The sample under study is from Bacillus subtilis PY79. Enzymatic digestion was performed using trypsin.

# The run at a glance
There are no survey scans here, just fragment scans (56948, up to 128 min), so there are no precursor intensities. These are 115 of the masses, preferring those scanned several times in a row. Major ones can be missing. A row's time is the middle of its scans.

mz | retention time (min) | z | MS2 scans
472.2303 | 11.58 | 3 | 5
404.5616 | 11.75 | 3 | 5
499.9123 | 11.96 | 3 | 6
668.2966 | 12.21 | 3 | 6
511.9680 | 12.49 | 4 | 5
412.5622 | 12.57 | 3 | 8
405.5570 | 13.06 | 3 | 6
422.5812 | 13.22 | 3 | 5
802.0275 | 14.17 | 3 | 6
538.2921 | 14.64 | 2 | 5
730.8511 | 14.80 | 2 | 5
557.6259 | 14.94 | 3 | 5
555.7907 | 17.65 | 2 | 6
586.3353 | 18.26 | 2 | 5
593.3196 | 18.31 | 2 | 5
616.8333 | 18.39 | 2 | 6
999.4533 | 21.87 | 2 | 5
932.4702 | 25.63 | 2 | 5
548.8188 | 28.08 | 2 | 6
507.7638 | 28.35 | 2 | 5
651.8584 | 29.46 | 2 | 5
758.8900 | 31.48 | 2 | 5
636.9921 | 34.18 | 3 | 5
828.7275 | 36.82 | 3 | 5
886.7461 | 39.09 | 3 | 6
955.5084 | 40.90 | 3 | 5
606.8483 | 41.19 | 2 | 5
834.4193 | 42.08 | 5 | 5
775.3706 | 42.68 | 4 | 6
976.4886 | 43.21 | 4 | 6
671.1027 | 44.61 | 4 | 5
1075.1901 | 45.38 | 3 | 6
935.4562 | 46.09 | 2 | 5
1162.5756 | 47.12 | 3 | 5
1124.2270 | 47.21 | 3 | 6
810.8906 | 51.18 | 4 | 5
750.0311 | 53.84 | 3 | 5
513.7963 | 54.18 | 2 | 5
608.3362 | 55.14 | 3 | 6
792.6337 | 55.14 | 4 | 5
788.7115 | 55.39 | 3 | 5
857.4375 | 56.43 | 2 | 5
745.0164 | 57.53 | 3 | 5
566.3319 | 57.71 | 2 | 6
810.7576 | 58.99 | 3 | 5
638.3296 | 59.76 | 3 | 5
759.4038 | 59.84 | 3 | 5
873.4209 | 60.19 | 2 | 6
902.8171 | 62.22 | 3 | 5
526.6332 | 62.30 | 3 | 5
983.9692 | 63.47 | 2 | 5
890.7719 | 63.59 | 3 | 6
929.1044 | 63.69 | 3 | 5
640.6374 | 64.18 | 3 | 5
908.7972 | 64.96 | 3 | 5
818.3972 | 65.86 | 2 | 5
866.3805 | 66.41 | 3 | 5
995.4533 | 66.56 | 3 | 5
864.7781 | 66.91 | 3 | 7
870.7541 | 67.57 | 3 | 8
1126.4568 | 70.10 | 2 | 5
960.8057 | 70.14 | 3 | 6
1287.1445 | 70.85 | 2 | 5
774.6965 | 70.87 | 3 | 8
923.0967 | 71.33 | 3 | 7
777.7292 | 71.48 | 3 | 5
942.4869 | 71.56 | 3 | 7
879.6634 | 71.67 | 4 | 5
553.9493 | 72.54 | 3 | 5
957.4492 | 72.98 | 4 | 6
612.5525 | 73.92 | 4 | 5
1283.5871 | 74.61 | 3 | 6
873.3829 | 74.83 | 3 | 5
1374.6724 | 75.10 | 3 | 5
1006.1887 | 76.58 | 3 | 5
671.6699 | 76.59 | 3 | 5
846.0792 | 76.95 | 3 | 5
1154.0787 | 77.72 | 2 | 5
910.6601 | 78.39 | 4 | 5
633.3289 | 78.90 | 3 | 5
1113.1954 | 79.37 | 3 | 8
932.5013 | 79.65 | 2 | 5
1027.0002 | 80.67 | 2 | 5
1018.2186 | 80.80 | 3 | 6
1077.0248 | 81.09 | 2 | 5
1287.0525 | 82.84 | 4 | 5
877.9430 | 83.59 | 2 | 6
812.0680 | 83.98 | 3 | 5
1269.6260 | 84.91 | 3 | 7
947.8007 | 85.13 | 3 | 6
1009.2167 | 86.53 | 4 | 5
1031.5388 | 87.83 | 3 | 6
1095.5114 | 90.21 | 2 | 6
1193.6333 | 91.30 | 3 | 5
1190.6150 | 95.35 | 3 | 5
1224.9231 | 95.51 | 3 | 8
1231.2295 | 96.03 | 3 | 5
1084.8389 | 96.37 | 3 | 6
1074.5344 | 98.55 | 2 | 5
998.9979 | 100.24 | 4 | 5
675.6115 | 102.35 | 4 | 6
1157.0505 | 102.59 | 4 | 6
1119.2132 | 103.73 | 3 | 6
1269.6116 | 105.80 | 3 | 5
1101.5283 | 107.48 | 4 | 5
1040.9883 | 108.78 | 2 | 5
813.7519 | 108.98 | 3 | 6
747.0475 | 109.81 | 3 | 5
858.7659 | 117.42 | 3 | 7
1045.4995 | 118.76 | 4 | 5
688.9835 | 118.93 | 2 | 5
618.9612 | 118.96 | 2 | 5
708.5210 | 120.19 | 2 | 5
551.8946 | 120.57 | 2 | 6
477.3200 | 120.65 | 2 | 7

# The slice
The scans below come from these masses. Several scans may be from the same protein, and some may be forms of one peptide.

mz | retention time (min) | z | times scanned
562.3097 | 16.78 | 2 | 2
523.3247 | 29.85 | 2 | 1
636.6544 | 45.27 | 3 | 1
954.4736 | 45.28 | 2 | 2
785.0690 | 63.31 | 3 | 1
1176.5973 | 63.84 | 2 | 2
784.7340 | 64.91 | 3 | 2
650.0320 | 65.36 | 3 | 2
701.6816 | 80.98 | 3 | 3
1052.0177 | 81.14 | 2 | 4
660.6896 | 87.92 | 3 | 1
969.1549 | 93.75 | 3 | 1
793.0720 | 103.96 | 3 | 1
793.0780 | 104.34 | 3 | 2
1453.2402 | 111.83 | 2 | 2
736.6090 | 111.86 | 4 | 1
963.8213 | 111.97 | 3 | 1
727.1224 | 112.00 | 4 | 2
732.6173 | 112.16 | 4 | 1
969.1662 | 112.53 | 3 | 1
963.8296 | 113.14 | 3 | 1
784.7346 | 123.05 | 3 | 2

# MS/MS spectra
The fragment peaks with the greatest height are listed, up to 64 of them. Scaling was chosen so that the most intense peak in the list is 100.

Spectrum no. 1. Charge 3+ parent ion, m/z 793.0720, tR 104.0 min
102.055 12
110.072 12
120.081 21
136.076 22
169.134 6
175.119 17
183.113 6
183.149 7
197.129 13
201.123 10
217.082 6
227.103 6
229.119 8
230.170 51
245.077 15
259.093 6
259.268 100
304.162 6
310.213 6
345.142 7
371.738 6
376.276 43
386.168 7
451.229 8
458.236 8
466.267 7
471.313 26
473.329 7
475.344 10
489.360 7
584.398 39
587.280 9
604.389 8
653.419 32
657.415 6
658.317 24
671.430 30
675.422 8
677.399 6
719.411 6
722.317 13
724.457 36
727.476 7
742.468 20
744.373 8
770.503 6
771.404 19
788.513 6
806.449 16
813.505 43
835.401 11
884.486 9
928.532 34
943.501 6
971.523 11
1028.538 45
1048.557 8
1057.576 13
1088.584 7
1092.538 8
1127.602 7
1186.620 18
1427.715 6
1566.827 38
Annotation: 175.119 = y1 +R; 304.162 = y2 +E; 722.317 = y6; 835.401 = y7 +I; 1092.538 = y10 +GSL; 471.313 = b3 +[TMT6plex]-VAA; 584.398 = b4 +I; 671.430 = b5 +S; 742.468 = b6 +A; 813.505 = b7 +A; 928.532 = b8 +D; 1057.576 = b9 +E; 1186.620 = b10 +E; 458.236 = y4-CH4SO; 587.280 = y5-CH4SO; 658.317 = y6-CH4SO; 771.404 = y7-CH4SO; 884.486 = y8-CH4SO; 971.523 = y9-CH4SO; 1028.538 = y10-CH4SO; 1127.602 = y11-CH4SO; 653.419 = b5-H2O; 724.457 = b6-H2O; 345.142 = internal SAAD; 102.055 = immonium E; 230.170 = whole tag
What it could be:
  [TMT6plex]-VAAISAADEEVGSLIAEAM[Oxidation]ER, 0.99
Protein: Chaperonin GroEL (groEL, P28598)

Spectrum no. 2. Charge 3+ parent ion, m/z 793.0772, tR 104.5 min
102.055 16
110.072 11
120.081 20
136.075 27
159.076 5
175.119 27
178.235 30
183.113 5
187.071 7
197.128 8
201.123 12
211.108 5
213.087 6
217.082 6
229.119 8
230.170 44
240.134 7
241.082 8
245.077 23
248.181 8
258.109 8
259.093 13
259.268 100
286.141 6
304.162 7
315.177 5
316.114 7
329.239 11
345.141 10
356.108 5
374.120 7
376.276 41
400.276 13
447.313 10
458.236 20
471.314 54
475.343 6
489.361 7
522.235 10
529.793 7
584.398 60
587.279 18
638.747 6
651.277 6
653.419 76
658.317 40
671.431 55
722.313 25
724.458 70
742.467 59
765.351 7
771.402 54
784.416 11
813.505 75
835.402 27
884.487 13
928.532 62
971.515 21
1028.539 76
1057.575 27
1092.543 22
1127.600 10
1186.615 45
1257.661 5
The same precursor as scan 1. Recurring here: scan 1's b8, b9, b10, y1, y2, y6, y7 and y10.
Annotation: 175.119 = y1 +R; 304.162 = y2 +E; 522.235 = y4 +AM[Oxidation]; 651.277 = y5 +E; 722.313 = y6 +A; 835.402 = y7 +I; 1092.543 = y10 +GSL; 329.239 = b1 +[TMT6plex]-V; 400.276 = b2 +A; 471.314 = b3 +A; 584.398 = b4 +I; 671.431 = b5 +S; 742.467 = b6 +A; 813.505 = b7 +A; 928.532 = b8 +D; 1057.575 = b9 +E; 1186.615 = b10 +E; 458.236 = y4-CH4SO; 587.279 = y5-CH4SO; 658.317 = y6-CH4SO; 771.402 = y7-CH4SO; 884.487 = y8-CH4SO; 971.515 = y9-CH4SO; 1028.539 = y10-CH4SO; 1127.600 = y11-CH4SO; 653.419 = b5-H2O; 724.458 = b6-H2O; 159.076 = internal SA; 183.113 = internal IS-H2O; 187.071 = internal AD; 201.123 = internal IS; 211.108 = internal EV-H2O; 217.082 = internal DE-CO; 229.119 = internal EV; 241.082 = internal EE-H2O; 245.077 = internal DE; 258.109 = internal AAD; 259.093 = internal EE; 286.141 = internal EVG; 316.114 = internal ADE; 345.141 = internal SAAD; 356.108 = internal DEE-H2O; 374.120 = internal DEE; 102.055 = immonium E; 230.170 = whole tag
What it could be:
  [TMT6plex]-VAAISAADEEVGSLIAEAM[Oxidation]ER, 0.99
Protein: Chaperonin GroEL (groEL, P28598)

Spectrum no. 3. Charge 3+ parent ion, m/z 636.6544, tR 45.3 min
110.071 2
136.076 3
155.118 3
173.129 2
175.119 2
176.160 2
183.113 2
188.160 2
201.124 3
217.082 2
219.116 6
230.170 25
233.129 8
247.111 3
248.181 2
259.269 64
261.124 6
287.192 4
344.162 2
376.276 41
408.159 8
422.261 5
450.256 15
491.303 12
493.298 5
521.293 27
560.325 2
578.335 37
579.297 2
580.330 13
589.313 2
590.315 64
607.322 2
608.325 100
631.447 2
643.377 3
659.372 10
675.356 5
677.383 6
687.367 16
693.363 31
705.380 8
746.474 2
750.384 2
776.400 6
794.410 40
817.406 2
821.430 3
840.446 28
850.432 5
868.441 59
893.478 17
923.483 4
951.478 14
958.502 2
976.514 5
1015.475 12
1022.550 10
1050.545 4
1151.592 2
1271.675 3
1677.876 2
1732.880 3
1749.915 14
Annotation: 376.276 = y1 +K[TMT6plex]; 491.303 = y2 +D; 578.335 = y3 +S; 693.363 = y4 +D; 794.410 = y5 +T; 893.478 = y6 +V; 287.192 = b1 +[TMT6plex]-G; 450.256 = b2 +Y; 521.293 = b3 +A; 608.325 = b4 +S; 705.380 = b5 +P; 868.441 = b6 +Y; 1015.475 = b7 +M[Oxidation]; 560.325 = y3-H2O; 675.356 = y4-H2O; 776.400 = y5-H2O; 976.514 = y7-CH4SO; 590.315 = b4-H2O; 687.367 = b5-H2O; 850.432 = b6-H2O; 951.478 = b7-CH4SO; 1050.545 = b8-CH4SO; 1151.592 = b9-CH4SO; 422.261 = a2; 493.298 = a3; 580.330 = a4; 677.383 = a5; 840.446 = a6; 173.129 = internal VT-CO; 183.113 = internal VT-H2O; 201.124 = internal VT; 217.082 = internal TD; 219.116 = internal M[Oxidation]V-CO; 233.129 = internal PY-CO; 247.111 = internal M[Oxidation]V; 261.124 = internal PY; 408.159 = internal PYM[Oxidation]; 136.076 = immonium Y; 230.170 = whole tag
What it could be:
  [TMT6plex]-GYASPYM[Oxidation]VTDSDK[TMT6plex], 0.99
Protein: Chaperonin GroEL (groEL, P28598)

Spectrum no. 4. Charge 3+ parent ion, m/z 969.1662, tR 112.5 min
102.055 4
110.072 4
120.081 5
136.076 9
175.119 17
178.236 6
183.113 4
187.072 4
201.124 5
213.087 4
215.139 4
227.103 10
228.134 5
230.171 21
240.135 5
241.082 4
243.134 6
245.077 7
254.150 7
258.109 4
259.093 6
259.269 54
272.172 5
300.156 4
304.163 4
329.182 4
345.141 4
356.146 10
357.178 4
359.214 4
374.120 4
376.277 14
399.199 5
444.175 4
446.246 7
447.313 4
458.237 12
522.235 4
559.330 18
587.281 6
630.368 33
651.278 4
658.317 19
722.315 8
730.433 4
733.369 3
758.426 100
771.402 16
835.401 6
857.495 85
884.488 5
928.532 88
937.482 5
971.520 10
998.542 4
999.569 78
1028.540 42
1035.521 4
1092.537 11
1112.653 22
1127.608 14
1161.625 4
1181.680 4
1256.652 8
Relative to scan 2, this peptide measures about 528.27 Da heavier. The peaks in common include that scan's y1, y2, y4, y5, y6, y7 and y10. Moved by the same mass: scan 2's b1 to 857.495 (b6 here), b2 to 928.532 (b7 here), b3 to 999.569 (b8 here), b4 to 1112.653 (b9 here).
Annotation: 175.119 = y1 +R; 304.163 = y2 +E; 522.235 = y4 +AM[Oxidation]; 651.278 = y5 +E; 722.315 = y6 +A; 835.401 = y7 +I; 1035.521 = y9 +SL; 1092.537 = y10 +G; 359.214 = b1 +[TMT6plex]-E; 446.246 = b2 +S; 559.330 = b3 +I; 630.368 = b4 +A; 758.426 = b5 +Q; 857.495 = b6 +V; 928.532 = b7 +A; 999.569 = b8 +A; 1112.653 = b9 +I; 458.237 = y4-CH4SO; 587.281 = y5-CH4SO; 658.317 = y6-CH4SO; 771.402 = y7-CH4SO; 884.488 = y8-CH4SO; 971.520 = y9-CH4SO; 1028.540 = y10-CH4SO; 1127.608 = y11-CH4SO; 1256.652 = y12-CH4SO; 1181.680 = b10-H2O; 730.433 = a5; 183.113 = internal SI-H2O; 187.072 = internal AD; 201.124 = internal SI; 228.134 = internal QV; 241.082 = internal EE-H2O; 245.077 = internal DE; 258.109 = internal AAD; 259.093 = internal EE; 345.141 = internal SAAD; 374.120 = internal DEE; 102.055 = immonium E; 230.171 = whole tag
What it could be:
  [TMT6plex]-ESIAQVAAISAADEEVGSLIAEAM[Oxidation]ER, 0.90
Protein: Chaperonin GroEL (groEL, P28598)

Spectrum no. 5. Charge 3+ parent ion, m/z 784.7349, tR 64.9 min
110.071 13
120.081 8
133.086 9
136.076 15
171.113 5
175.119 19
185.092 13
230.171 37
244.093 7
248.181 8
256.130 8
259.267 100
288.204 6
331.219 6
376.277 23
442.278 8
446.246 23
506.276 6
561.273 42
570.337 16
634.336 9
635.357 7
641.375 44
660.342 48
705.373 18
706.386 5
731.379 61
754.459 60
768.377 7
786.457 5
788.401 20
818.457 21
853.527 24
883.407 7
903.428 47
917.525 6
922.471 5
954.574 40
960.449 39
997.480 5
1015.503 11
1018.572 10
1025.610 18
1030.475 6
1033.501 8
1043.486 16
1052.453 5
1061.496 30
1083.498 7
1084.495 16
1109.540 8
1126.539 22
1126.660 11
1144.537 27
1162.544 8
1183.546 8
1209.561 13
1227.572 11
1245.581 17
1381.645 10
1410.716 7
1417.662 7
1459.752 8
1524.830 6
Annotation: 175.119 = y1 +R; 288.204 = y2 +I; 506.276 = y4 +AM[Oxidation]; 634.336 = y5 +Q; 705.373 = y6 +A; 818.457 = y7 +L; 917.525 = y8 +V; 1018.572 = y9 +T; 331.219 = b1 +[TMT6plex]-T; 446.246 = b2 +N[Deamidated]; 561.273 = b3 +D; 660.342 = b4 +V; 731.379 = b5 +A; 788.401 = b6 +G; 903.428 = b7 +D; 960.449 = b8 +G; 1061.496 = b9 +T; 1162.544 = b10 +T; 442.278 = y4-CH4SO; 570.337 = y5-CH4SO; 641.375 = y6-CH4SO; 754.459 = y7-CH4SO; 853.527 = y8-CH4SO; 954.574 = y9-CH4SO; 1025.610 = y10-CH4SO; 1126.660 = y11-CH4SO; 1043.486 = b9-H2O; 1144.537 = b10-H2O; 1245.581 = b11-H2O; 1417.662 = b13-H2O; 1033.501 = a9; 171.113 = internal VA; 244.093 = internal AGD; 230.171 = whole tag
What it could be:
  [TMT6plex]-TN[Deamidated]DVAGDGTTTATVLAQAM[Oxidation]IR, 0.99
Protein: Chaperonin GroEL (groEL, P28598)

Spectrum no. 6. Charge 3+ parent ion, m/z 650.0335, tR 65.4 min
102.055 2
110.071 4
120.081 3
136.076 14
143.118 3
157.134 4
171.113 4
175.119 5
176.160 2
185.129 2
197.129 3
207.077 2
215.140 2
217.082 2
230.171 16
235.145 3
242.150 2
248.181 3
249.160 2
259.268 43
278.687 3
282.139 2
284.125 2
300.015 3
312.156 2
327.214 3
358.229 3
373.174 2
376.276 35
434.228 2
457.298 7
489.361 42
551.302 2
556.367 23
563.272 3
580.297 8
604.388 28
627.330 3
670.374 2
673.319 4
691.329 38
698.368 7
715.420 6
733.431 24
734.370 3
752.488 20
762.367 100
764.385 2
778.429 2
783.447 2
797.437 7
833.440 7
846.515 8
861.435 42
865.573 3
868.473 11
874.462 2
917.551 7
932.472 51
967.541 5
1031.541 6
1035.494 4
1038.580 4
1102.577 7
Annotation: 376.276 = y1 +K[TMT6plex]; 489.361 = y2 +L; 604.388 = y3 +N[Deamidated]; 733.431 = y4 +E; 846.515 = y5 +I; 917.551 = y6 +A; 434.228 = b2 +[TMT6plex]-GM[Oxidation]; 563.272 = b3 +E; 691.329 = b4 +Q; 762.367 = b5 +A; 861.435 = b6 +V; 932.472 = b7 +A; 1031.541 = b8 +V; 1102.577 = b9 +A; 715.420 = y4-H2O; 627.330 = b4-CH4SO; 673.319 = b4-H2O; 698.368 = b5-CH4SO; 797.437 = b6-CH4SO; 868.473 = b7-CH4SO; 967.541 = b8-CH4SO; 1038.580 = b9-CH4SO; 734.370 = a5; 833.440 = a6; 143.118 = internal AV-CO; 157.134 = internal AI-CO; 171.113 = internal AV; 185.129 = internal AI; 242.150 = internal AVA; 102.055 = immonium E; 230.171 = whole tag
What it could be:
  [TMT6plex]-GM[Oxidation]EQAVAVAIEN[Deamidated]LK[TMT6plex], 0.99
Protein: Chaperonin GroEL (groEL, P28598)

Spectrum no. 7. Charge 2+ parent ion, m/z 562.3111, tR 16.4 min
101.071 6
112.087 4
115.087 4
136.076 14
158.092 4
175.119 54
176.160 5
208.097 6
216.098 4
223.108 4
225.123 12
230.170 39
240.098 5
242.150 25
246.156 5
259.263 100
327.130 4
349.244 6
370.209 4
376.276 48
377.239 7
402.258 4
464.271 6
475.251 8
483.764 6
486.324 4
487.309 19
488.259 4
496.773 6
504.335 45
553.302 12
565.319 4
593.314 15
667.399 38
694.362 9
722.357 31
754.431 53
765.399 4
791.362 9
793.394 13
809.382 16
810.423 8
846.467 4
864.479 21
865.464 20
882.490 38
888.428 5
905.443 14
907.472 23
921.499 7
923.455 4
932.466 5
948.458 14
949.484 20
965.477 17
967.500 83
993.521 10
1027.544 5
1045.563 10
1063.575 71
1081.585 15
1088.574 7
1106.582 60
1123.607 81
Annotation: 175.119 = y1 +R; 402.258 = y3 +AR; 377.239 = b1 +[TMT6plex]-F; 464.271 = b2 +S; 593.314 = b3 +E; 722.357 = b4 +E; 793.394 = b5 +A; 475.251 = b6²⁺ +R; 158.092 = y1-NH3; 932.466 = b6-NH3; 349.244 = a1; 565.319 = a3; 694.362 = a4; 765.399 = a5; 553.302 = precursor-H2O²⁺; 1123.607 = precursor; 112.087 = immonium R-NH3; 230.170 = whole tag
What it could be:
  [TMT6plex]-FSEEARR, 0.90
Protein: Chaperonin GroEL (groEL, P28598)

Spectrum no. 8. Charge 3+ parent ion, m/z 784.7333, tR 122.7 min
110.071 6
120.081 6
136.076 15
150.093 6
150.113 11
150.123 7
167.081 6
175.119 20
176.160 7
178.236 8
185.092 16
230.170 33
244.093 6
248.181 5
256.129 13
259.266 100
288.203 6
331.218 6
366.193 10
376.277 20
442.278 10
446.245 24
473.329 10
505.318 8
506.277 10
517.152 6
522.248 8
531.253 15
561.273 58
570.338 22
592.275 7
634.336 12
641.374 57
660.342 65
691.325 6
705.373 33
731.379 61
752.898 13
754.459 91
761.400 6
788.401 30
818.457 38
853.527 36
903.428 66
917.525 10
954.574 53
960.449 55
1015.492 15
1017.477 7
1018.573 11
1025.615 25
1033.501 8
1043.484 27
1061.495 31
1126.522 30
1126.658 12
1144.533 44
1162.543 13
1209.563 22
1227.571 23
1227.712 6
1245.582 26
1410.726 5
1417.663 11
Same precursor as scan 5, but 58 min later. Recurring here: that scan's y1, y2, y4, y5, y6, y7, y8 and y9.
Annotation: 175.119 = y1 +R; 288.203 = y2 +I; 506.277 = y4 +AM[Oxidation]; 634.336 = y5 +Q; 705.373 = y6 +A; 818.457 = y7 +L; 917.525 = y8 +V; 1018.573 = y9 +T; 331.218 = b1 +[TMT6plex]-T; 446.245 = b2 +N[Deamidated]; 561.273 = b3 +D; 660.342 = b4 +V; 731.379 = b5 +A; 788.401 = b6 +G; 903.428 = b7 +D; 960.449 = b8 +G; 1061.495 = b9 +T; 1162.543 = b10 +T; 442.278 = y4-CH4SO; 570.338 = y5-CH4SO; 641.374 = y6-CH4SO; 754.459 = y7-CH4SO; 853.527 = y8-CH4SO; 954.574 = y9-CH4SO; 1025.615 = y10-CH4SO; 1126.658 = y11-CH4SO; 1227.712 = y12-CH4SO; 1043.484 = b9-H2O; 1144.533 = b10-H2O; 1245.582 = b11-H2O; 1417.663 = b13-H2O; 1033.501 = a9; 244.093 = internal AGD; 230.170 = whole tag
What it could be:
  [TMT6plex]-TN[Deamidated]DVAGDGTTTATVLAQAM[Oxidation]IR, 0.99
Protein: Chaperonin GroEL (groEL, P28598)

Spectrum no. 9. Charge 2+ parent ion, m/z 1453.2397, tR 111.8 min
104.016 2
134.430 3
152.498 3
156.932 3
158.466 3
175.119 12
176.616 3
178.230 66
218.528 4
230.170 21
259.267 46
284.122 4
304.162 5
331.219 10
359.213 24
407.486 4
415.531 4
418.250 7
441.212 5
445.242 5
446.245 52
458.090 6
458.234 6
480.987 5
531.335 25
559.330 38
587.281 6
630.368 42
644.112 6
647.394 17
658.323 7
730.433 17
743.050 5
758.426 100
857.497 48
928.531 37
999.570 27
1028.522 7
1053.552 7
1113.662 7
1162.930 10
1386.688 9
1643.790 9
Same neutral mass as scan 4, at another charge. Recurring here: scan 4's b3, b4, b5, b6, b7, b8, y1 and y2.
Annotation: 175.119 = y1 +R; 304.162 = y2 +E; 359.213 = b1 +[TMT6plex]-E; 446.245 = b2 +S; 559.330 = b3 +I; 630.368 = b4 +A; 758.426 = b5 +Q; 857.497 = b6 +V; 928.531 = b7 +A; 999.570 = b8 +A; 458.234 = y4-CH4SO; 587.281 = y5-CH4SO; 331.219 = a1; 418.250 = a2; 531.335 = a3; 730.433 = a5; 230.170 = whole tag
What it could be:
  [TMT6plex]-ESIAQVAAISAADEEVGSLIAEAM[Oxidation]ER, 0.90
Protein: Chaperonin GroEL (groEL, P28598)

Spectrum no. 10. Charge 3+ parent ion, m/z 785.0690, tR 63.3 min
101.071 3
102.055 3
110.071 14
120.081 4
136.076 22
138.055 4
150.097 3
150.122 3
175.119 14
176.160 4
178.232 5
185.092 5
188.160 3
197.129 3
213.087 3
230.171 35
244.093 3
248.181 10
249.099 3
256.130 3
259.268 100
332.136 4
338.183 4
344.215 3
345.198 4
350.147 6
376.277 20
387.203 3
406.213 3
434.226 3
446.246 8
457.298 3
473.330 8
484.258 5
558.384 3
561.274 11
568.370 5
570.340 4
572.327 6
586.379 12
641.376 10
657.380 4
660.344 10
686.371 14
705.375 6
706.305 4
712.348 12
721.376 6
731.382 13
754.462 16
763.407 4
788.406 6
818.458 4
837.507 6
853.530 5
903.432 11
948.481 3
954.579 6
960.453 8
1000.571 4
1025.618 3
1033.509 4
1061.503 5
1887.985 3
Annotation: 175.119 = y1 +R; 705.375 = y6; 818.458 = y7 +L; 446.246 = b2 +[TMT6plex]-TN[Deamidated]; 561.274 = b3 +D; 660.344 = b4 +V; 731.382 = b5 +A; 788.406 = b6 +G; 903.432 = b7 +D; 960.453 = b8 +G; 1061.503 = b9 +T; 570.340 = y5-CH4SO; 641.376 = y6-CH4SO; 754.462 = y7-CH4SO; 853.530 = y8-CH4SO; 954.579 = y9-CH4SO; 1000.571 = y9-H2O; 1025.618 = y10-CH4SO; 1033.509 = a9; 763.407 = precursor-CH4SO³⁺; 101.071 = immonium Q; 230.171 = whole tag
What it could be:
  [TMT6plex]-TN[Deamidated]DVAGDGTTTATVLAQAM[Oxidation]IR isolated at M+1, 0.85
Protein: Chaperonin GroEL (groEL, P28598)

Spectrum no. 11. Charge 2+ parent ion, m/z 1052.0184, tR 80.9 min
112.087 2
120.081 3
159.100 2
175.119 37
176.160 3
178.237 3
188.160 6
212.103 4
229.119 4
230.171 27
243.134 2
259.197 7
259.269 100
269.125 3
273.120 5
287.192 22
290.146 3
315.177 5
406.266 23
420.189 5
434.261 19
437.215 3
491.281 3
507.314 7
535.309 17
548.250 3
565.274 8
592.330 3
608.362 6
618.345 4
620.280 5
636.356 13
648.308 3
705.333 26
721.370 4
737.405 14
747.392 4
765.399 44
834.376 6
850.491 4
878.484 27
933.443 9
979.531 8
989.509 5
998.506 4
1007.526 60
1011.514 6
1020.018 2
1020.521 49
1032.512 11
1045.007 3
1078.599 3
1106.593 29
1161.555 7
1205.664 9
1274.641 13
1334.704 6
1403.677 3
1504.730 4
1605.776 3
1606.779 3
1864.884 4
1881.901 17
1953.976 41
Annotation: 175.119 = y1 +R; 290.146 = y2 +D; 437.215 = y3 +F; 565.274 = y4 +Q; 287.192 = b1 +[TMT6plex]-G; 434.261 = b2 +F; 535.309 = b3 +T; 636.356 = b4 +T; 765.399 = b5 +E; 878.484 = b6 +L; 1007.526 = b7 +E; 1106.593 = b8 +V; 1205.664 = b9 +V; 1334.704 = b10 +E; 273.120 = y2-NH3; 420.189 = y3-NH3; 548.250 = y4-NH3; 648.308 = y5-CH4SO; 705.333 = y6-CH4SO; 834.376 = y7-CH4SO; 933.443 = y8-CH4SO; 1032.512 = y9-CH4SO; 1161.555 = y10-CH4SO; 1274.641 = y11-CH4SO; 1403.677 = y12-CH4SO; 1504.730 = y13-CH4SO; 1605.776 = y14-CH4SO; 618.345 = b4-H2O; 747.392 = b5-H2O; 989.509 = b7-H2O; 259.197 = a1; 406.266 = a2; 507.314 = a3; 608.362 = a4; 737.405 = a5; 850.491 = a6; 979.531 = a7; 1078.599 = a8; 1020.018 = precursor-CH4SO²⁺; 229.119 = internal EV; 243.134 = internal EL; 112.087 = immonium R-NH3; 120.081 = immonium F; 230.171 = whole tag; 1606.779 = y14-CH4SO 13C
What it could be:
  [TMT6plex]-GFTTELEVVEGM[Oxidation]QFDR, 0.99
Protein: Chaperonin GroEL (groEL, P28598)

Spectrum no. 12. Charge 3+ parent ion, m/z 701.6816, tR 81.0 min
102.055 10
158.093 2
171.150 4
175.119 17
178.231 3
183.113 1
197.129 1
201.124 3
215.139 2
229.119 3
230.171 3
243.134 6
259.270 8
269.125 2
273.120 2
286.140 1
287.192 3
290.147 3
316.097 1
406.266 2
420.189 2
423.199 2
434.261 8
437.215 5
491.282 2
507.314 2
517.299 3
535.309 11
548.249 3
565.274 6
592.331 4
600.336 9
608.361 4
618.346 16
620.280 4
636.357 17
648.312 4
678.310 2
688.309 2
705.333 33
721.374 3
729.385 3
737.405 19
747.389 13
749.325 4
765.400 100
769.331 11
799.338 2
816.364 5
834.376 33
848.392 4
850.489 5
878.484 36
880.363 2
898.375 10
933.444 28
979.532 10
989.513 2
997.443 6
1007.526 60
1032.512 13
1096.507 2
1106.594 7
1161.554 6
Same neutral mass as scan 11, at another charge and at about the same time. Recurring here: scan 11's b5, b6, b7, b8, y1, y2, y3 and y4.
Annotation: 175.119 = y1 +R; 290.147 = y2 +D; 437.215 = y3 +F; 565.274 = y4 +Q; 769.331 = y6 +GM[Oxidation]; 898.375 = y7 +E; 997.443 = y8 +V; 1096.507 = y9 +V; 287.192 = b1 +[TMT6plex]-G; 434.261 = b2 +F; 535.309 = b3 +T; 636.357 = b4 +T; 765.400 = b5 +E; 878.484 = b6 +L; 1007.526 = b7 +E; 1106.594 = b8 +V; 158.093 = y1-NH3; 273.120 = y2-NH3; 420.189 = y3-NH3; 548.249 = y4-NH3; 648.312 = y5-CH4SO; 705.333 = y6-CH4SO; 834.376 = y7-CH4SO; 880.363 = y7-H2O; 933.444 = y8-CH4SO; 1032.512 = y9-CH4SO; 1161.554 = y10-CH4SO; 517.299 = b3-H2O; 618.346 = b4-H2O; 747.389 = b5-H2O; 989.513 = b7-H2O; 406.266 = a2; 507.314 = a3; 608.361 = a4; 737.405 = a5; 850.489 = a6; 979.532 = a7; 201.124 = internal EV-CO; 215.139 = internal EL-CO; 229.119 = internal EV; 243.134 = internal EL; 286.140 = internal VEG; 102.055 = immonium E; 230.171 = whole tag
What it could be:
  [TMT6plex]-GFTTELEVVEGM[Oxidation]QFDR, 0.99
Protein: Chaperonin GroEL (groEL, P28598)

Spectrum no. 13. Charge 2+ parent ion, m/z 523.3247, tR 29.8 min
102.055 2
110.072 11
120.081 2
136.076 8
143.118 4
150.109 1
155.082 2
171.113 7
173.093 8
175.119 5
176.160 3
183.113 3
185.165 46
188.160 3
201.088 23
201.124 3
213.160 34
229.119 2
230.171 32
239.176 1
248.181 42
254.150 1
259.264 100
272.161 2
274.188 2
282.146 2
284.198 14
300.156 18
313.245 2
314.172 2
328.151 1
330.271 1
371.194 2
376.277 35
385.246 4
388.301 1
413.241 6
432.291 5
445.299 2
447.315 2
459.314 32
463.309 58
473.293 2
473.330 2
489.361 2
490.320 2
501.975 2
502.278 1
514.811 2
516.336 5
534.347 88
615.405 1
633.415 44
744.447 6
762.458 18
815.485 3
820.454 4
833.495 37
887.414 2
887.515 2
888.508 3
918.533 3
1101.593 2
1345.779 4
Annotation: 376.277 = y1 +K[TMT6plex]; 463.309 = y2 +S; 534.347 = y3 +A; 633.415 = y4 +V; 762.458 = y5 +E; 833.495 = y6 +A; 213.160 = b2 +LV; 284.198 = b3 +A; 413.241 = b4 +E; 445.299 = y2-H2O; 516.336 = y3-H2O; 615.405 = y4-H2O; 744.447 = y5-H2O; 815.485 = y6-H2O; 185.165 = a2; 385.246 = a4; 514.811 = precursor-NH3²⁺; 143.118 = internal VA-CO; 171.113 = internal VA; 173.093 = internal AE-CO; 201.088 = internal AE; 201.124 = internal EV-CO; 229.119 = internal EV; 282.146 = internal VAE-H2O; 300.156 = internal VAE; 371.194 = internal AEVA; 102.055 = immonium E; 230.171 = whole tag
What it could be:
  LVAEVASK[TMT6plex], 0.99
Protein: Chaperonin GroEL (groEL, P28598)

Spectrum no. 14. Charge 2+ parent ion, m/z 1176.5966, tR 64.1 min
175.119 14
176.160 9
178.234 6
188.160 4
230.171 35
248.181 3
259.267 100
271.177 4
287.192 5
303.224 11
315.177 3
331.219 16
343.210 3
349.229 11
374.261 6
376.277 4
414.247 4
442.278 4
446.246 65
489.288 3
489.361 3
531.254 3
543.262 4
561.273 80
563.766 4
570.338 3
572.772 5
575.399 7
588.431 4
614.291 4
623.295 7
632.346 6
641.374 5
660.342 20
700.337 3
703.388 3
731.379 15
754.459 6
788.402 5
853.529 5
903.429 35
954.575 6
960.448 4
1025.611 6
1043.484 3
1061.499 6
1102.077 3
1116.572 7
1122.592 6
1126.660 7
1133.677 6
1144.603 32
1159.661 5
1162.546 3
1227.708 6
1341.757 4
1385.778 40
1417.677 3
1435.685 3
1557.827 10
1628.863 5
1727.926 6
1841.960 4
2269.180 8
The same neutral mass as scan 8, in a different charge state, but 59 min earlier. Shared peaks include scan 8's b4, b5, b6, b7, b8, b9, b10 and y1.
Annotation: 175.119 = y1 +R; 331.219 = b1 +[TMT6plex]-T; 446.246 = b2 +N[Deamidated]; 561.273 = b3 +D; 660.342 = b4 +V; 731.379 = b5 +A; 788.402 = b6 +G; 903.429 = b7 +D; 960.448 = b8 +G; 1061.499 = b9 +T; 1162.546 = b10 +T; 1435.685 = b13 +TAT; 271.177 = y2-NH3; 442.278 = y4-CH4SO; 570.338 = y5-CH4SO; 641.374 = y6-CH4SO; 754.459 = y7-CH4SO; 853.529 = y8-CH4SO; 954.575 = y9-CH4SO; 1025.611 = y10-CH4SO; 1126.660 = y11-CH4SO; 1227.708 = y12-CH4SO; 1385.778 = y14-CH4SO; 1557.827 = y16-CH4SO; 1628.863 = y17-CH4SO; 1727.926 = y18-CH4SO; 543.262 = b3-H2O; 1043.484 = b9-H2O; 1417.677 = b13-H2O; 303.224 = a1; 632.346 = a4; 703.388 = a5; 1144.603 = precursor-CH4SO²⁺; 230.171 = whole tag
What it could be:
  [TMT6plex]-TN[Deamidated]DVAGDGTTTATVLAQAM[Oxidation]IR, 0.99
Protein: Chaperonin GroEL (groEL, P28598)

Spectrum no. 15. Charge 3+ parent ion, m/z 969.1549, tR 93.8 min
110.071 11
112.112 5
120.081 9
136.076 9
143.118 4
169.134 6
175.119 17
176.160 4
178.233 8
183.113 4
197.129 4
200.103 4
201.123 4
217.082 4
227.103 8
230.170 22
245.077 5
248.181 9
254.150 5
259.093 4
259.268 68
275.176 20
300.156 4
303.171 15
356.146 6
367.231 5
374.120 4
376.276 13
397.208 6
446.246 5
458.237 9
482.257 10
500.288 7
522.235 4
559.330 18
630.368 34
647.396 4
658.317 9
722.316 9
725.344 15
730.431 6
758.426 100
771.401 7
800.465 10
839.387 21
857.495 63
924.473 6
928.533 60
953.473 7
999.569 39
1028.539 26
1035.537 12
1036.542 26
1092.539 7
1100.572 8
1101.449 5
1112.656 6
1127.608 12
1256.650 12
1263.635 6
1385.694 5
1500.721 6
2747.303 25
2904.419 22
Same neutral mass as scan 9, in a different charge state, but 18 min earlier. Shared peaks include scan 9's b2, b3, b4, b5, b6, b7, b8 and y1.
Annotation: 175.119 = y1 +R; 522.235 = y4 +AM[Oxidation]E; 722.316 = y6 +AE; 1092.539 = y10; 725.344 = y13²⁺ +EEV; 446.246 = b2 +[TMT6plex]-ES; 559.330 = b3 +I; 630.368 = b4 +A; 758.426 = b5 +Q; 857.495 = b6 +V; 928.533 = b7 +A; 999.569 = b8 +A; 1112.656 = b9 +I; 458.237 = y4-CH4SO; 658.317 = y6-CH4SO; 771.401 = y7-CH4SO; 1028.539 = y10-CH4SO; 1127.608 = y11-CH4SO; 1256.650 = y12-CH4SO; 1385.694 = y13-CH4SO; 1500.721 = y14-CH4SO; 730.431 = a5; 183.113 = internal SI-H2O; 200.103 = internal AQ; 201.123 = internal SI; 217.082 = internal DE-CO; 245.077 = internal DE; 259.093 = internal EE; 374.120 = internal DEE; 230.170 = whole tag
What it could be:
  [TMT6plex]-ESIAQVAAISAADEEVGSLIAEAM[Oxidation]ER, 0.90
Protein: Chaperonin GroEL (groEL, P28598)

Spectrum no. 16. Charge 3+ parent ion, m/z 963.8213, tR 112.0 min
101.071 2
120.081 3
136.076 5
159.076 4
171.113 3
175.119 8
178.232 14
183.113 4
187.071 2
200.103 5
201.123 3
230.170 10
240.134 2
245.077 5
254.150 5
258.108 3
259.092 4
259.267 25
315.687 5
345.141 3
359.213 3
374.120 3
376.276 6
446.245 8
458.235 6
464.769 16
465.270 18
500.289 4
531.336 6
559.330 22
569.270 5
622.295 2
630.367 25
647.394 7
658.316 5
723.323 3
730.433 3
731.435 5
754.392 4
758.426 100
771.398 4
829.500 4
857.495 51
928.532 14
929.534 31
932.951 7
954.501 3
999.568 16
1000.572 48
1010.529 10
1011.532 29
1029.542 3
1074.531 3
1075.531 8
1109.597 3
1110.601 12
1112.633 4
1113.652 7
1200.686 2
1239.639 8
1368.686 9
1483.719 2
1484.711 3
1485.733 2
Compared with scan 15, the neutral mass is about 16.00 Da lighter. Shared peaks include scan 15's b2, b3, b4, b5, b6, b7, b8 and y1.
Annotation: 175.119 = y1 +R; 359.213 = b1 +[TMT6plex]-E; 446.245 = b2 +S; 559.330 = b3 +I; 630.367 = b4 +A; 758.426 = b5 +Q; 857.495 = b6 +V; 928.532 = b7 +A; 999.568 = b8 +A; 458.235 = y8-NH3²⁺; 531.336 = a3; 730.433 = a5; 829.500 = a6; 159.076 = internal SA; 171.113 = internal VA; 183.113 = internal SI-H2O; 187.071 = internal AD; 200.103 = internal AQ; 201.123 = internal SI; 245.077 = internal DE; 258.108 = internal AAD; 259.092 = internal EE; 345.141 = internal SAAD; 374.120 = internal DEE; 101.071 = immonium Q; 230.170 = whole tag
What it could be:
  [TMT6plex]-ESIAQVAAISAADEEVGSLIAEAMER, 0.90
Protein: Chaperonin GroEL (groEL, P28598)

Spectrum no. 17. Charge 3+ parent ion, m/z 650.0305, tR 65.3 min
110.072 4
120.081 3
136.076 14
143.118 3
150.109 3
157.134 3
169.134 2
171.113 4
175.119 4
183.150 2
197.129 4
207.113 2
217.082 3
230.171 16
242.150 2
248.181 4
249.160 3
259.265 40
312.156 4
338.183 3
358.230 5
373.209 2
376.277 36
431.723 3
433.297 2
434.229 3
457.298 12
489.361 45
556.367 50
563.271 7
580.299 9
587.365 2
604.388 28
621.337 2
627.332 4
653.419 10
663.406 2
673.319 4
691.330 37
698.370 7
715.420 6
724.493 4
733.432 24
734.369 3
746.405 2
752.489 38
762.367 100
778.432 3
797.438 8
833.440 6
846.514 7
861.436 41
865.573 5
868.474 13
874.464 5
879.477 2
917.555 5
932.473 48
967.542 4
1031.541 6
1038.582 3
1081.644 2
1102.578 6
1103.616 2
The same precursor as scan 6 and at about the same time. The peaks in common include scan 6's b8, b9, y1, y2, y3, y4, y5 and y6.
Annotation: 376.277 = y1 +K[TMT6plex]; 489.361 = y2 +L; 604.388 = y3 +N[Deamidated]; 733.432 = y4 +E; 846.514 = y5 +I; 917.555 = y6 +A; 434.229 = b2 +[TMT6plex]-GM[Oxidation]; 563.271 = b3 +E; 691.330 = b4 +Q; 762.367 = b5 +A; 861.436 = b6 +V; 932.473 = b7 +A; 1031.541 = b8 +V; 1102.578 = b9 +A; 587.365 = y3-NH3; 715.420 = y4-H2O; 627.332 = b4-CH4SO; 673.319 = b4-H2O; 698.370 = b5-CH4SO; 797.438 = b6-CH4SO; 868.474 = b7-CH4SO; 967.542 = b8-CH4SO; 1038.582 = b9-CH4SO; 734.369 = a5; 833.440 = a6; 143.118 = internal AV-CO; 171.113 = internal AV; 242.150 = internal AVA; 230.171 = whole tag
What it could be:
  [TMT6plex]-GM[Oxidation]EQAVAVAIEN[Deamidated]LK[TMT6plex], 0.99
Protein: Chaperonin GroEL (groEL, P28598)

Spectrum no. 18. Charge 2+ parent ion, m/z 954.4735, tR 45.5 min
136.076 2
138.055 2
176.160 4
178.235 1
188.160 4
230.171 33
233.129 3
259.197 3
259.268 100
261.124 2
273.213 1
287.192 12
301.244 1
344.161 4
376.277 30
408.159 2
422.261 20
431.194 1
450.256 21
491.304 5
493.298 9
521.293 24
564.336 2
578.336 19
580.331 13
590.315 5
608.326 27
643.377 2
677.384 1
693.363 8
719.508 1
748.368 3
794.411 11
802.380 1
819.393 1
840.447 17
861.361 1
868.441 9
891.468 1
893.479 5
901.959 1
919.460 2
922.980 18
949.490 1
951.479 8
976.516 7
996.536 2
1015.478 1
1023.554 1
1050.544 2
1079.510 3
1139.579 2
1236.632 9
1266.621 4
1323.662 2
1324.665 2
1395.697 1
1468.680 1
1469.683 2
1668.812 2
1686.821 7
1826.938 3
The same neutral mass as scan 3, at another charge and at about the same time. The peaks in common include scan 3's b6, b7, y1, y2, y3, y4, y5 and y6.
Annotation: 376.277 = y1 +K[TMT6plex]; 491.304 = y2 +D; 578.336 = y3 +S; 693.363 = y4 +D; 794.411 = y5 +T; 893.479 = y6 +V; 287.192 = b1 +[TMT6plex]-G; 450.256 = b2 +Y; 521.293 = b3 +A; 608.326 = b4 +S; 868.441 = b6 +PY; 1015.478 = b7 +M[Oxidation]; 976.516 = y7-CH4SO; 1139.579 = y8-CH4SO; 1236.632 = y9-CH4SO; 1323.662 = y10-CH4SO; 802.380 = y12-H2O²⁺; 590.315 = b4-H2O; 951.479 = b7-CH4SO; 1050.544 = b8-CH4SO; 1266.621 = b10-CH4SO; 1468.680 = b12-CH4SO; 259.197 = a1; 422.261 = a2; 493.298 = a3; 580.331 = a4; 840.447 = a6; 233.129 = internal PY-CO; 261.124 = internal PY; 408.159 = internal PYM[Oxidation]; 136.076 = immonium Y; 230.171 = whole tag; 1324.665 = y10-CH4SO 13C; 1469.683 = b12-CH4SO 13C
What it could be:
  [TMT6plex]-GYASPYM[Oxidation]VTDSDK[TMT6plex], 0.99
Protein: Chaperonin GroEL (groEL, P28598)

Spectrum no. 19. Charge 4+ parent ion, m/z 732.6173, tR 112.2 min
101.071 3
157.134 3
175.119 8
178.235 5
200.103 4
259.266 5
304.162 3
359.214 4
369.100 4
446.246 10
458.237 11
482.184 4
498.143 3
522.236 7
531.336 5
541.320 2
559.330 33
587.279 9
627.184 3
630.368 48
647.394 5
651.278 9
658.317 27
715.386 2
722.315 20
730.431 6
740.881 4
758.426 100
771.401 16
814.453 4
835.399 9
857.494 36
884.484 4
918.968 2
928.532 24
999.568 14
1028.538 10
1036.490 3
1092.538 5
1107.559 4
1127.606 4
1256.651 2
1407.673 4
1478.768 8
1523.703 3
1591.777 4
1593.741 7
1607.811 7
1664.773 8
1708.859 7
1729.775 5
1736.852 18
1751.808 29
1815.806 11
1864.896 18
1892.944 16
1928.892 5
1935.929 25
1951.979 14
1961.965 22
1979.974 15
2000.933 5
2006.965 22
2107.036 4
Compared with scan 4, this peptide measures about 21.96 Da heavier. Recurring here: that scan's b8, y1, y2, y4, y5, y6, y7 and y10.
Annotation: 175.119 = y1 +R; 304.162 = y2 +E; 522.236 = y4 +AM[Oxidation]; 651.278 = y5 +E; 722.315 = y6 +A; 835.399 = y7 +I; 1092.538 = y10 +GSL; 1815.806 = y17; 1928.892 = y18 +I; 359.214 = b1 +[TMT6plex]-E; 446.246 = b2 +S; 559.330 = b3 +I; 630.368 = b4 +A; 758.426 = b5 +Q; 857.494 = b6 +V; 928.532 = b7 +A; 999.568 = b8 +A; 1478.768 = b13; 1607.811 = b14 +E; 1736.852 = b15 +E; 1892.944 = b17 +VG; 1979.974 = b18 +S; 458.237 = y4-CH4SO; 587.279 = y5-CH4SO; 658.317 = y6-CH4SO; 771.401 = y7-CH4SO; 884.484 = y8-CH4SO; 1028.538 = y10-CH4SO; 1127.606 = y11-CH4SO; 1256.651 = y12-CH4SO; 1593.741 = y15-CH4SO; 1664.773 = y16-CH4SO; 1751.808 = y17-CH4SO; 1864.896 = y18-CH4SO; 1935.929 = y19-CH4SO; 2006.965 = y20-CH4SO; 541.320 = b3-H2O; 1961.965 = b18-H2O; 531.336 = a3; 730.431 = a5; 1708.859 = a15; 1951.979 = a18; 200.103 = internal AQ; 101.071 = immonium Q
What it could be:
  [TMT6plex]-ESIAQVAAISAADEEVGSLIAEAM[Oxidation]ER, carrying a sodium ion in place of a proton (+21.982 Da) at an undetermined site, 0.90
Protein: Chaperonin GroEL (groEL, P28598)

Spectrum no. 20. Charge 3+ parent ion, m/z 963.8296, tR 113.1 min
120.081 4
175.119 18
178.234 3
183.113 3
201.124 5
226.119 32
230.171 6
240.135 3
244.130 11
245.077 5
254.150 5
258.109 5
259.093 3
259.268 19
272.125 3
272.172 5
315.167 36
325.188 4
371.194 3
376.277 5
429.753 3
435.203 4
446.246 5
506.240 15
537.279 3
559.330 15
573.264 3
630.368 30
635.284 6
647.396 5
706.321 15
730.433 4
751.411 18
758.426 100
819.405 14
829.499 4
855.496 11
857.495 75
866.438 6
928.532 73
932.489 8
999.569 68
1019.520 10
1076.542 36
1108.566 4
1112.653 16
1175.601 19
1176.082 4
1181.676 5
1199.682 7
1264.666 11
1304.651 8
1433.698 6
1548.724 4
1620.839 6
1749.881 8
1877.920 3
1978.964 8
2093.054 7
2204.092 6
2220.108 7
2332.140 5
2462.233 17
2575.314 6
The same precursor as scan 16. Recurring here: that scan's b2, b3, b4, b5, b6, b7, b8 and y1.
Annotation: 175.119 = y1 +R; 435.203 = y3 +ME; 506.240 = y4 +A; 635.284 = y5 +E; 706.321 = y6 +A; 819.405 = y7 +I; 932.489 = y8 +L; 1019.520 = y9 +S; 1076.542 = y10 +G; 1175.601 = y11 +V; 1304.651 = y12 +E; 1433.698 = y13 +E; 1548.724 = y14 +D; 446.246 = b2 +[TMT6plex]-ES; 559.330 = b3 +I; 630.368 = b4 +A; 758.426 = b5 +Q; 857.495 = b6 +V; 928.532 = b7 +A; 999.569 = b8 +A; 1112.653 = b9 +I; 1199.682 = b10 +S; 1181.676 = b10-H2O; 730.433 = a5; 829.499 = a6; 183.113 = internal SI-H2O; 201.124 = internal SI; 226.119 = internal VGS-H2O; 244.130 = internal VGS; 245.077 = internal DE; 258.109 = internal AAD; 259.093 = internal EE; 272.125 = internal AEA; 230.171 = whole tag
What it could be:
  [TMT6plex]-ESIAQVAAISAADEEVGSLIAEAMER, 0.99
Protein: Chaperonin GroEL (groEL, P28598)

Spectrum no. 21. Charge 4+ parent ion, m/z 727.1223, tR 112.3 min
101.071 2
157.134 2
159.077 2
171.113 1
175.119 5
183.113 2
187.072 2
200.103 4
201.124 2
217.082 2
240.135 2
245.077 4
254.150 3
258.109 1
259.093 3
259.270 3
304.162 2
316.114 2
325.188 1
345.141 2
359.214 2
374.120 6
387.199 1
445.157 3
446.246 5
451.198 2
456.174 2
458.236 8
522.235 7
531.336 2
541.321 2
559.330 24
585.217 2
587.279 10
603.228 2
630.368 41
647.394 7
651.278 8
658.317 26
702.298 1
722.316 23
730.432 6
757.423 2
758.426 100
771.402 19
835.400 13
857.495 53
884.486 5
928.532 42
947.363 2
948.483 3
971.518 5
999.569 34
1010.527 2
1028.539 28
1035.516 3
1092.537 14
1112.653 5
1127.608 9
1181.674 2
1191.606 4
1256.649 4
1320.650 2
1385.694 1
The same neutral mass as scan 9, at another charge and at about the same time. Shared peaks include scan 9's b3, b4, b5, b6, b7, b8, y1 and y2.
Annotation: 175.119 = y1 +R; 304.162 = y2 +E; 451.198 = y3 +M[Oxidation]; 522.235 = y4 +A; 651.278 = y5 +E; 722.316 = y6 +A; 835.400 = y7 +I; 948.483 = y8 +L; 1035.516 = y9 +S; 1092.537 = y10 +G; 1191.606 = y11 +V; 1320.650 = y12 +E; 359.214 = b1 +[TMT6plex]-E; 446.246 = b2 +S; 559.330 = b3 +I; 630.368 = b4 +A; 758.426 = b5 +Q; 857.495 = b6 +V; 928.532 = b7 +A; 999.569 = b8 +A; 1112.653 = b9 +I; 387.199 = y3-CH4SO; 458.236 = y4-CH4SO; 587.279 = y5-CH4SO; 658.317 = y6-CH4SO; 771.402 = y7-CH4SO; 884.486 = y8-CH4SO; 971.518 = y9-CH4SO; 1028.539 = y10-CH4SO; 1127.608 = y11-CH4SO; 1256.649 = y12-CH4SO; 1385.694 = y13-CH4SO; 541.321 = b3-H2O; 1181.674 = b10-H2O; 531.336 = a3; 730.432 = a5; 159.077 = internal SA; 171.113 = internal VA; 183.113 = internal SI-H2O; 187.072 = internal AD; 200.103 = internal AQ; 201.124 = internal SI; 217.082 = internal DE-CO; 245.077 = internal DE; 258.109 = internal AAD; 259.093 = internal EE; 316.114 = internal ADE; 345.141 = internal SAAD; 374.120 = internal DEE; 445.157 = internal ADEE; 101.071 = immonium Q
What it could be:
  [TMT6plex]-ESIAQVAAISAADEEVGSLIAEAM[Oxidation]ER, 0.99
Protein: Chaperonin GroEL (groEL, P28598)

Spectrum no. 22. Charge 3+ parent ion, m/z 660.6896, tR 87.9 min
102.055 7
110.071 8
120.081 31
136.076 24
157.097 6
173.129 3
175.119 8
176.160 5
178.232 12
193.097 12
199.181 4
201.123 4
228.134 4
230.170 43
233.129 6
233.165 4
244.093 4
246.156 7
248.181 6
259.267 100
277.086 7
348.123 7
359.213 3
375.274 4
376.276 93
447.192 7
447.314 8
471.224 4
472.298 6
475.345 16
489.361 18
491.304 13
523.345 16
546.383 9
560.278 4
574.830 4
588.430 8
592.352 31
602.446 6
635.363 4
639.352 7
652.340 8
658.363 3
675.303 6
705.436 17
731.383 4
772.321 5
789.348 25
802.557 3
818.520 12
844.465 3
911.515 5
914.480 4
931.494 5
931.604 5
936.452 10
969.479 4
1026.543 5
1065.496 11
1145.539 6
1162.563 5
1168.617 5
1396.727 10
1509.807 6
Annotation: 376.276 = y1 +K[TMT6plex]; 491.304 = y2 +D; 246.156 = y2²⁺; 592.352 = y3 +T; 705.436 = y4 +I; 818.520 = y5 +L; 931.604 = y6 +I; 277.086 = b2 +M[Oxidation]E; 348.123 = b3 +A; 447.192 = b4 +V; 560.278 = b5 +L; 675.303 = b6 +D; 789.348 = b7 +N; 772.321 = b7-NH3; 102.055 = immonium E; 136.076 = immonium Y; 230.170 = whole tag
What it could be:
  M[Oxidation]EAVLDNPYILITDK[TMT6plex], 0.99
Protein: Chaperonin GroEL (groEL, P28598)

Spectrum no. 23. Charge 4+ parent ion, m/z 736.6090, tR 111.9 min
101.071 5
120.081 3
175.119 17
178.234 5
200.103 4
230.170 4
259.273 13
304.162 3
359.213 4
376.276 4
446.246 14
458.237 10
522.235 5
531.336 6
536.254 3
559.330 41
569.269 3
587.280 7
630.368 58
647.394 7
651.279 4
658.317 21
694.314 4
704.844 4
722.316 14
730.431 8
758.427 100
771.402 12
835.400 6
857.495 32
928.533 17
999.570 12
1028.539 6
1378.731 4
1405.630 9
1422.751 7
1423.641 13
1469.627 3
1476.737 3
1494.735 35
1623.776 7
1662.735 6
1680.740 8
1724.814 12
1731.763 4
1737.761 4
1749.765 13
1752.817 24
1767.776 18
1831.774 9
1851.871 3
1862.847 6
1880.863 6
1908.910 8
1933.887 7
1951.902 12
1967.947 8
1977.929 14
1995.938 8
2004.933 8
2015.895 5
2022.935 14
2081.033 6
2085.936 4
Compared with scan 4, the neutral mass is about 37.93 Da heavier. Recurring here: that scan's b7, b8, y1, y2, y4, y5, y6 and y7.
Annotation: 175.119 = y1 +R; 304.162 = y2 +E; 522.235 = y4 +AM[Oxidation]; 651.279 = y5 +E; 722.316 = y6 +A; 835.400 = y7 +I; 1831.774 = y17; 2015.895 = y19 +AI; 359.213 = b1 +[TMT6plex]-E; 446.246 = b2 +S; 559.330 = b3 +I; 630.368 = b4 +A; 758.427 = b5 +Q; 857.495 = b6 +V; 928.533 = b7 +A; 999.570 = b8 +A; 1494.735 = b13; 1623.776 = b14 +E; 1752.817 = b15 +E; 1908.910 = b17 +VG; 1995.938 = b18 +S; 458.237 = y4-CH4SO; 587.280 = y5-CH4SO; 658.317 = y6-CH4SO; 771.402 = y7-CH4SO; 1028.539 = y10-CH4SO; 1680.740 = y16-CH4SO; 1767.776 = y17-CH4SO; 1880.863 = y18-CH4SO; 1951.902 = y19-CH4SO; 2022.935 = y20-CH4SO; 1476.737 = b13-H2O; 1977.929 = b18-H2O; 531.336 = a3; 730.431 = a5; 1724.814 = a15; 1967.947 = a18; 200.103 = internal AQ; 101.071 = immonium Q; 230.170 = whole tag
What it could be:
  [TMT6plex]-ESIAQVAAISAADEEVGSLIAEAM[Oxidation]ER + a calcium ion in place of two protons (+37.947 Da) (site open), 0.90
Protein: Chaperonin GroEL (groEL, P28598)

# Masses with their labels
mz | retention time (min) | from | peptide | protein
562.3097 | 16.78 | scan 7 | [TMT6plex]-FSEEARR | groEL
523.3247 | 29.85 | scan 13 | LVAEVASK[TMT6plex] | groEL
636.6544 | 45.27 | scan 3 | [TMT6plex]-GYASPYM[Oxidation]VTDSDK[TMT6plex] | groEL
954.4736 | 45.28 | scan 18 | [TMT6plex]-GYASPYM[Oxidation]VTDSDK[TMT6plex] | groEL
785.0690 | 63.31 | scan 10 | [TMT6plex]-TN[Deamidated]DVAGDGTTTATVLAQAM[Oxidation]IR isolated at M+1 | groEL
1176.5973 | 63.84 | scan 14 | [TMT6plex]-TN[Deamidated]DVAGDGTTTATVLAQAM[Oxidation]IR | groEL
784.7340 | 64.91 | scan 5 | [TMT6plex]-TN[Deamidated]DVAGDGTTTATVLAQAM[Oxidation]IR | groEL
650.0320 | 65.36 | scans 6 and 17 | [TMT6plex]-GM[Oxidation]EQAVAVAIEN[Deamidated]LK[TMT6plex] | groEL
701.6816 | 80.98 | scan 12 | [TMT6plex]-GFTTELEVVEGM[Oxidation]QFDR | groEL
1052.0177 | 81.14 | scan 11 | [TMT6plex]-GFTTELEVVEGM[Oxidation]QFDR | groEL
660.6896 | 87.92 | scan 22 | M[Oxidation]EAVLDNPYILITDK[TMT6plex] | groEL
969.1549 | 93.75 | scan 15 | [TMT6plex]-ESIAQVAAISAADEEVGSLIAEAM[Oxidation]ER | groEL
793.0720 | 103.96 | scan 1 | [TMT6plex]-VAAISAADEEVGSLIAEAM[Oxidation]ER | groEL
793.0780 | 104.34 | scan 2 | [TMT6plex]-VAAISAADEEVGSLIAEAM[Oxidation]ER | groEL
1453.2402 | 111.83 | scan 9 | [TMT6plex]-ESIAQVAAISAADEEVGSLIAEAM[Oxidation]ER | groEL
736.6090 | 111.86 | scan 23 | [TMT6plex]-ESIAQVAAISAADEEVGSLIAEAM[Oxidation]ER, carrying a calcium ion in place of two protons (+37.947 Da) at an undetermined site | groEL
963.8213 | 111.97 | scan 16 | [TMT6plex]-ESIAQVAAISAADEEVGSLIAEAMER | groEL
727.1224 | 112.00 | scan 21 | [TMT6plex]-ESIAQVAAISAADEEVGSLIAEAM[Oxidation]ER | groEL
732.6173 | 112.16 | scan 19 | [TMT6plex]-ESIAQVAAISAADEEVGSLIAEAM[Oxidation]ER with a sodium ion in place of a proton (+21.982 Da) (unlocalised) | groEL
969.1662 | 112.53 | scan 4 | [TMT6plex]-ESIAQVAAISAADEEVGSLIAEAM[Oxidation]ER | groEL
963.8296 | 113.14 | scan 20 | [TMT6plex]-ESIAQVAAISAADEEVGSLIAEAMER | groEL
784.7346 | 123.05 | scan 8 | [TMT6plex]-TN[Deamidated]DVAGDGTTTATVLAQAM[Oxidation]IR | groEL

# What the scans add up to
- Scans 1, 2, 3, 4, 5, 6, 7, 8, 9, 10, 11, 12, 13, 14, 15, 16, 17, 18, 19, 20, 21, 22 and 23: 9 peptides of Chaperonin GroEL (groEL, P28598). These scans cover residues 7-13, 72-100, 118-131, 141-166 and 180-223 of its 544 residues.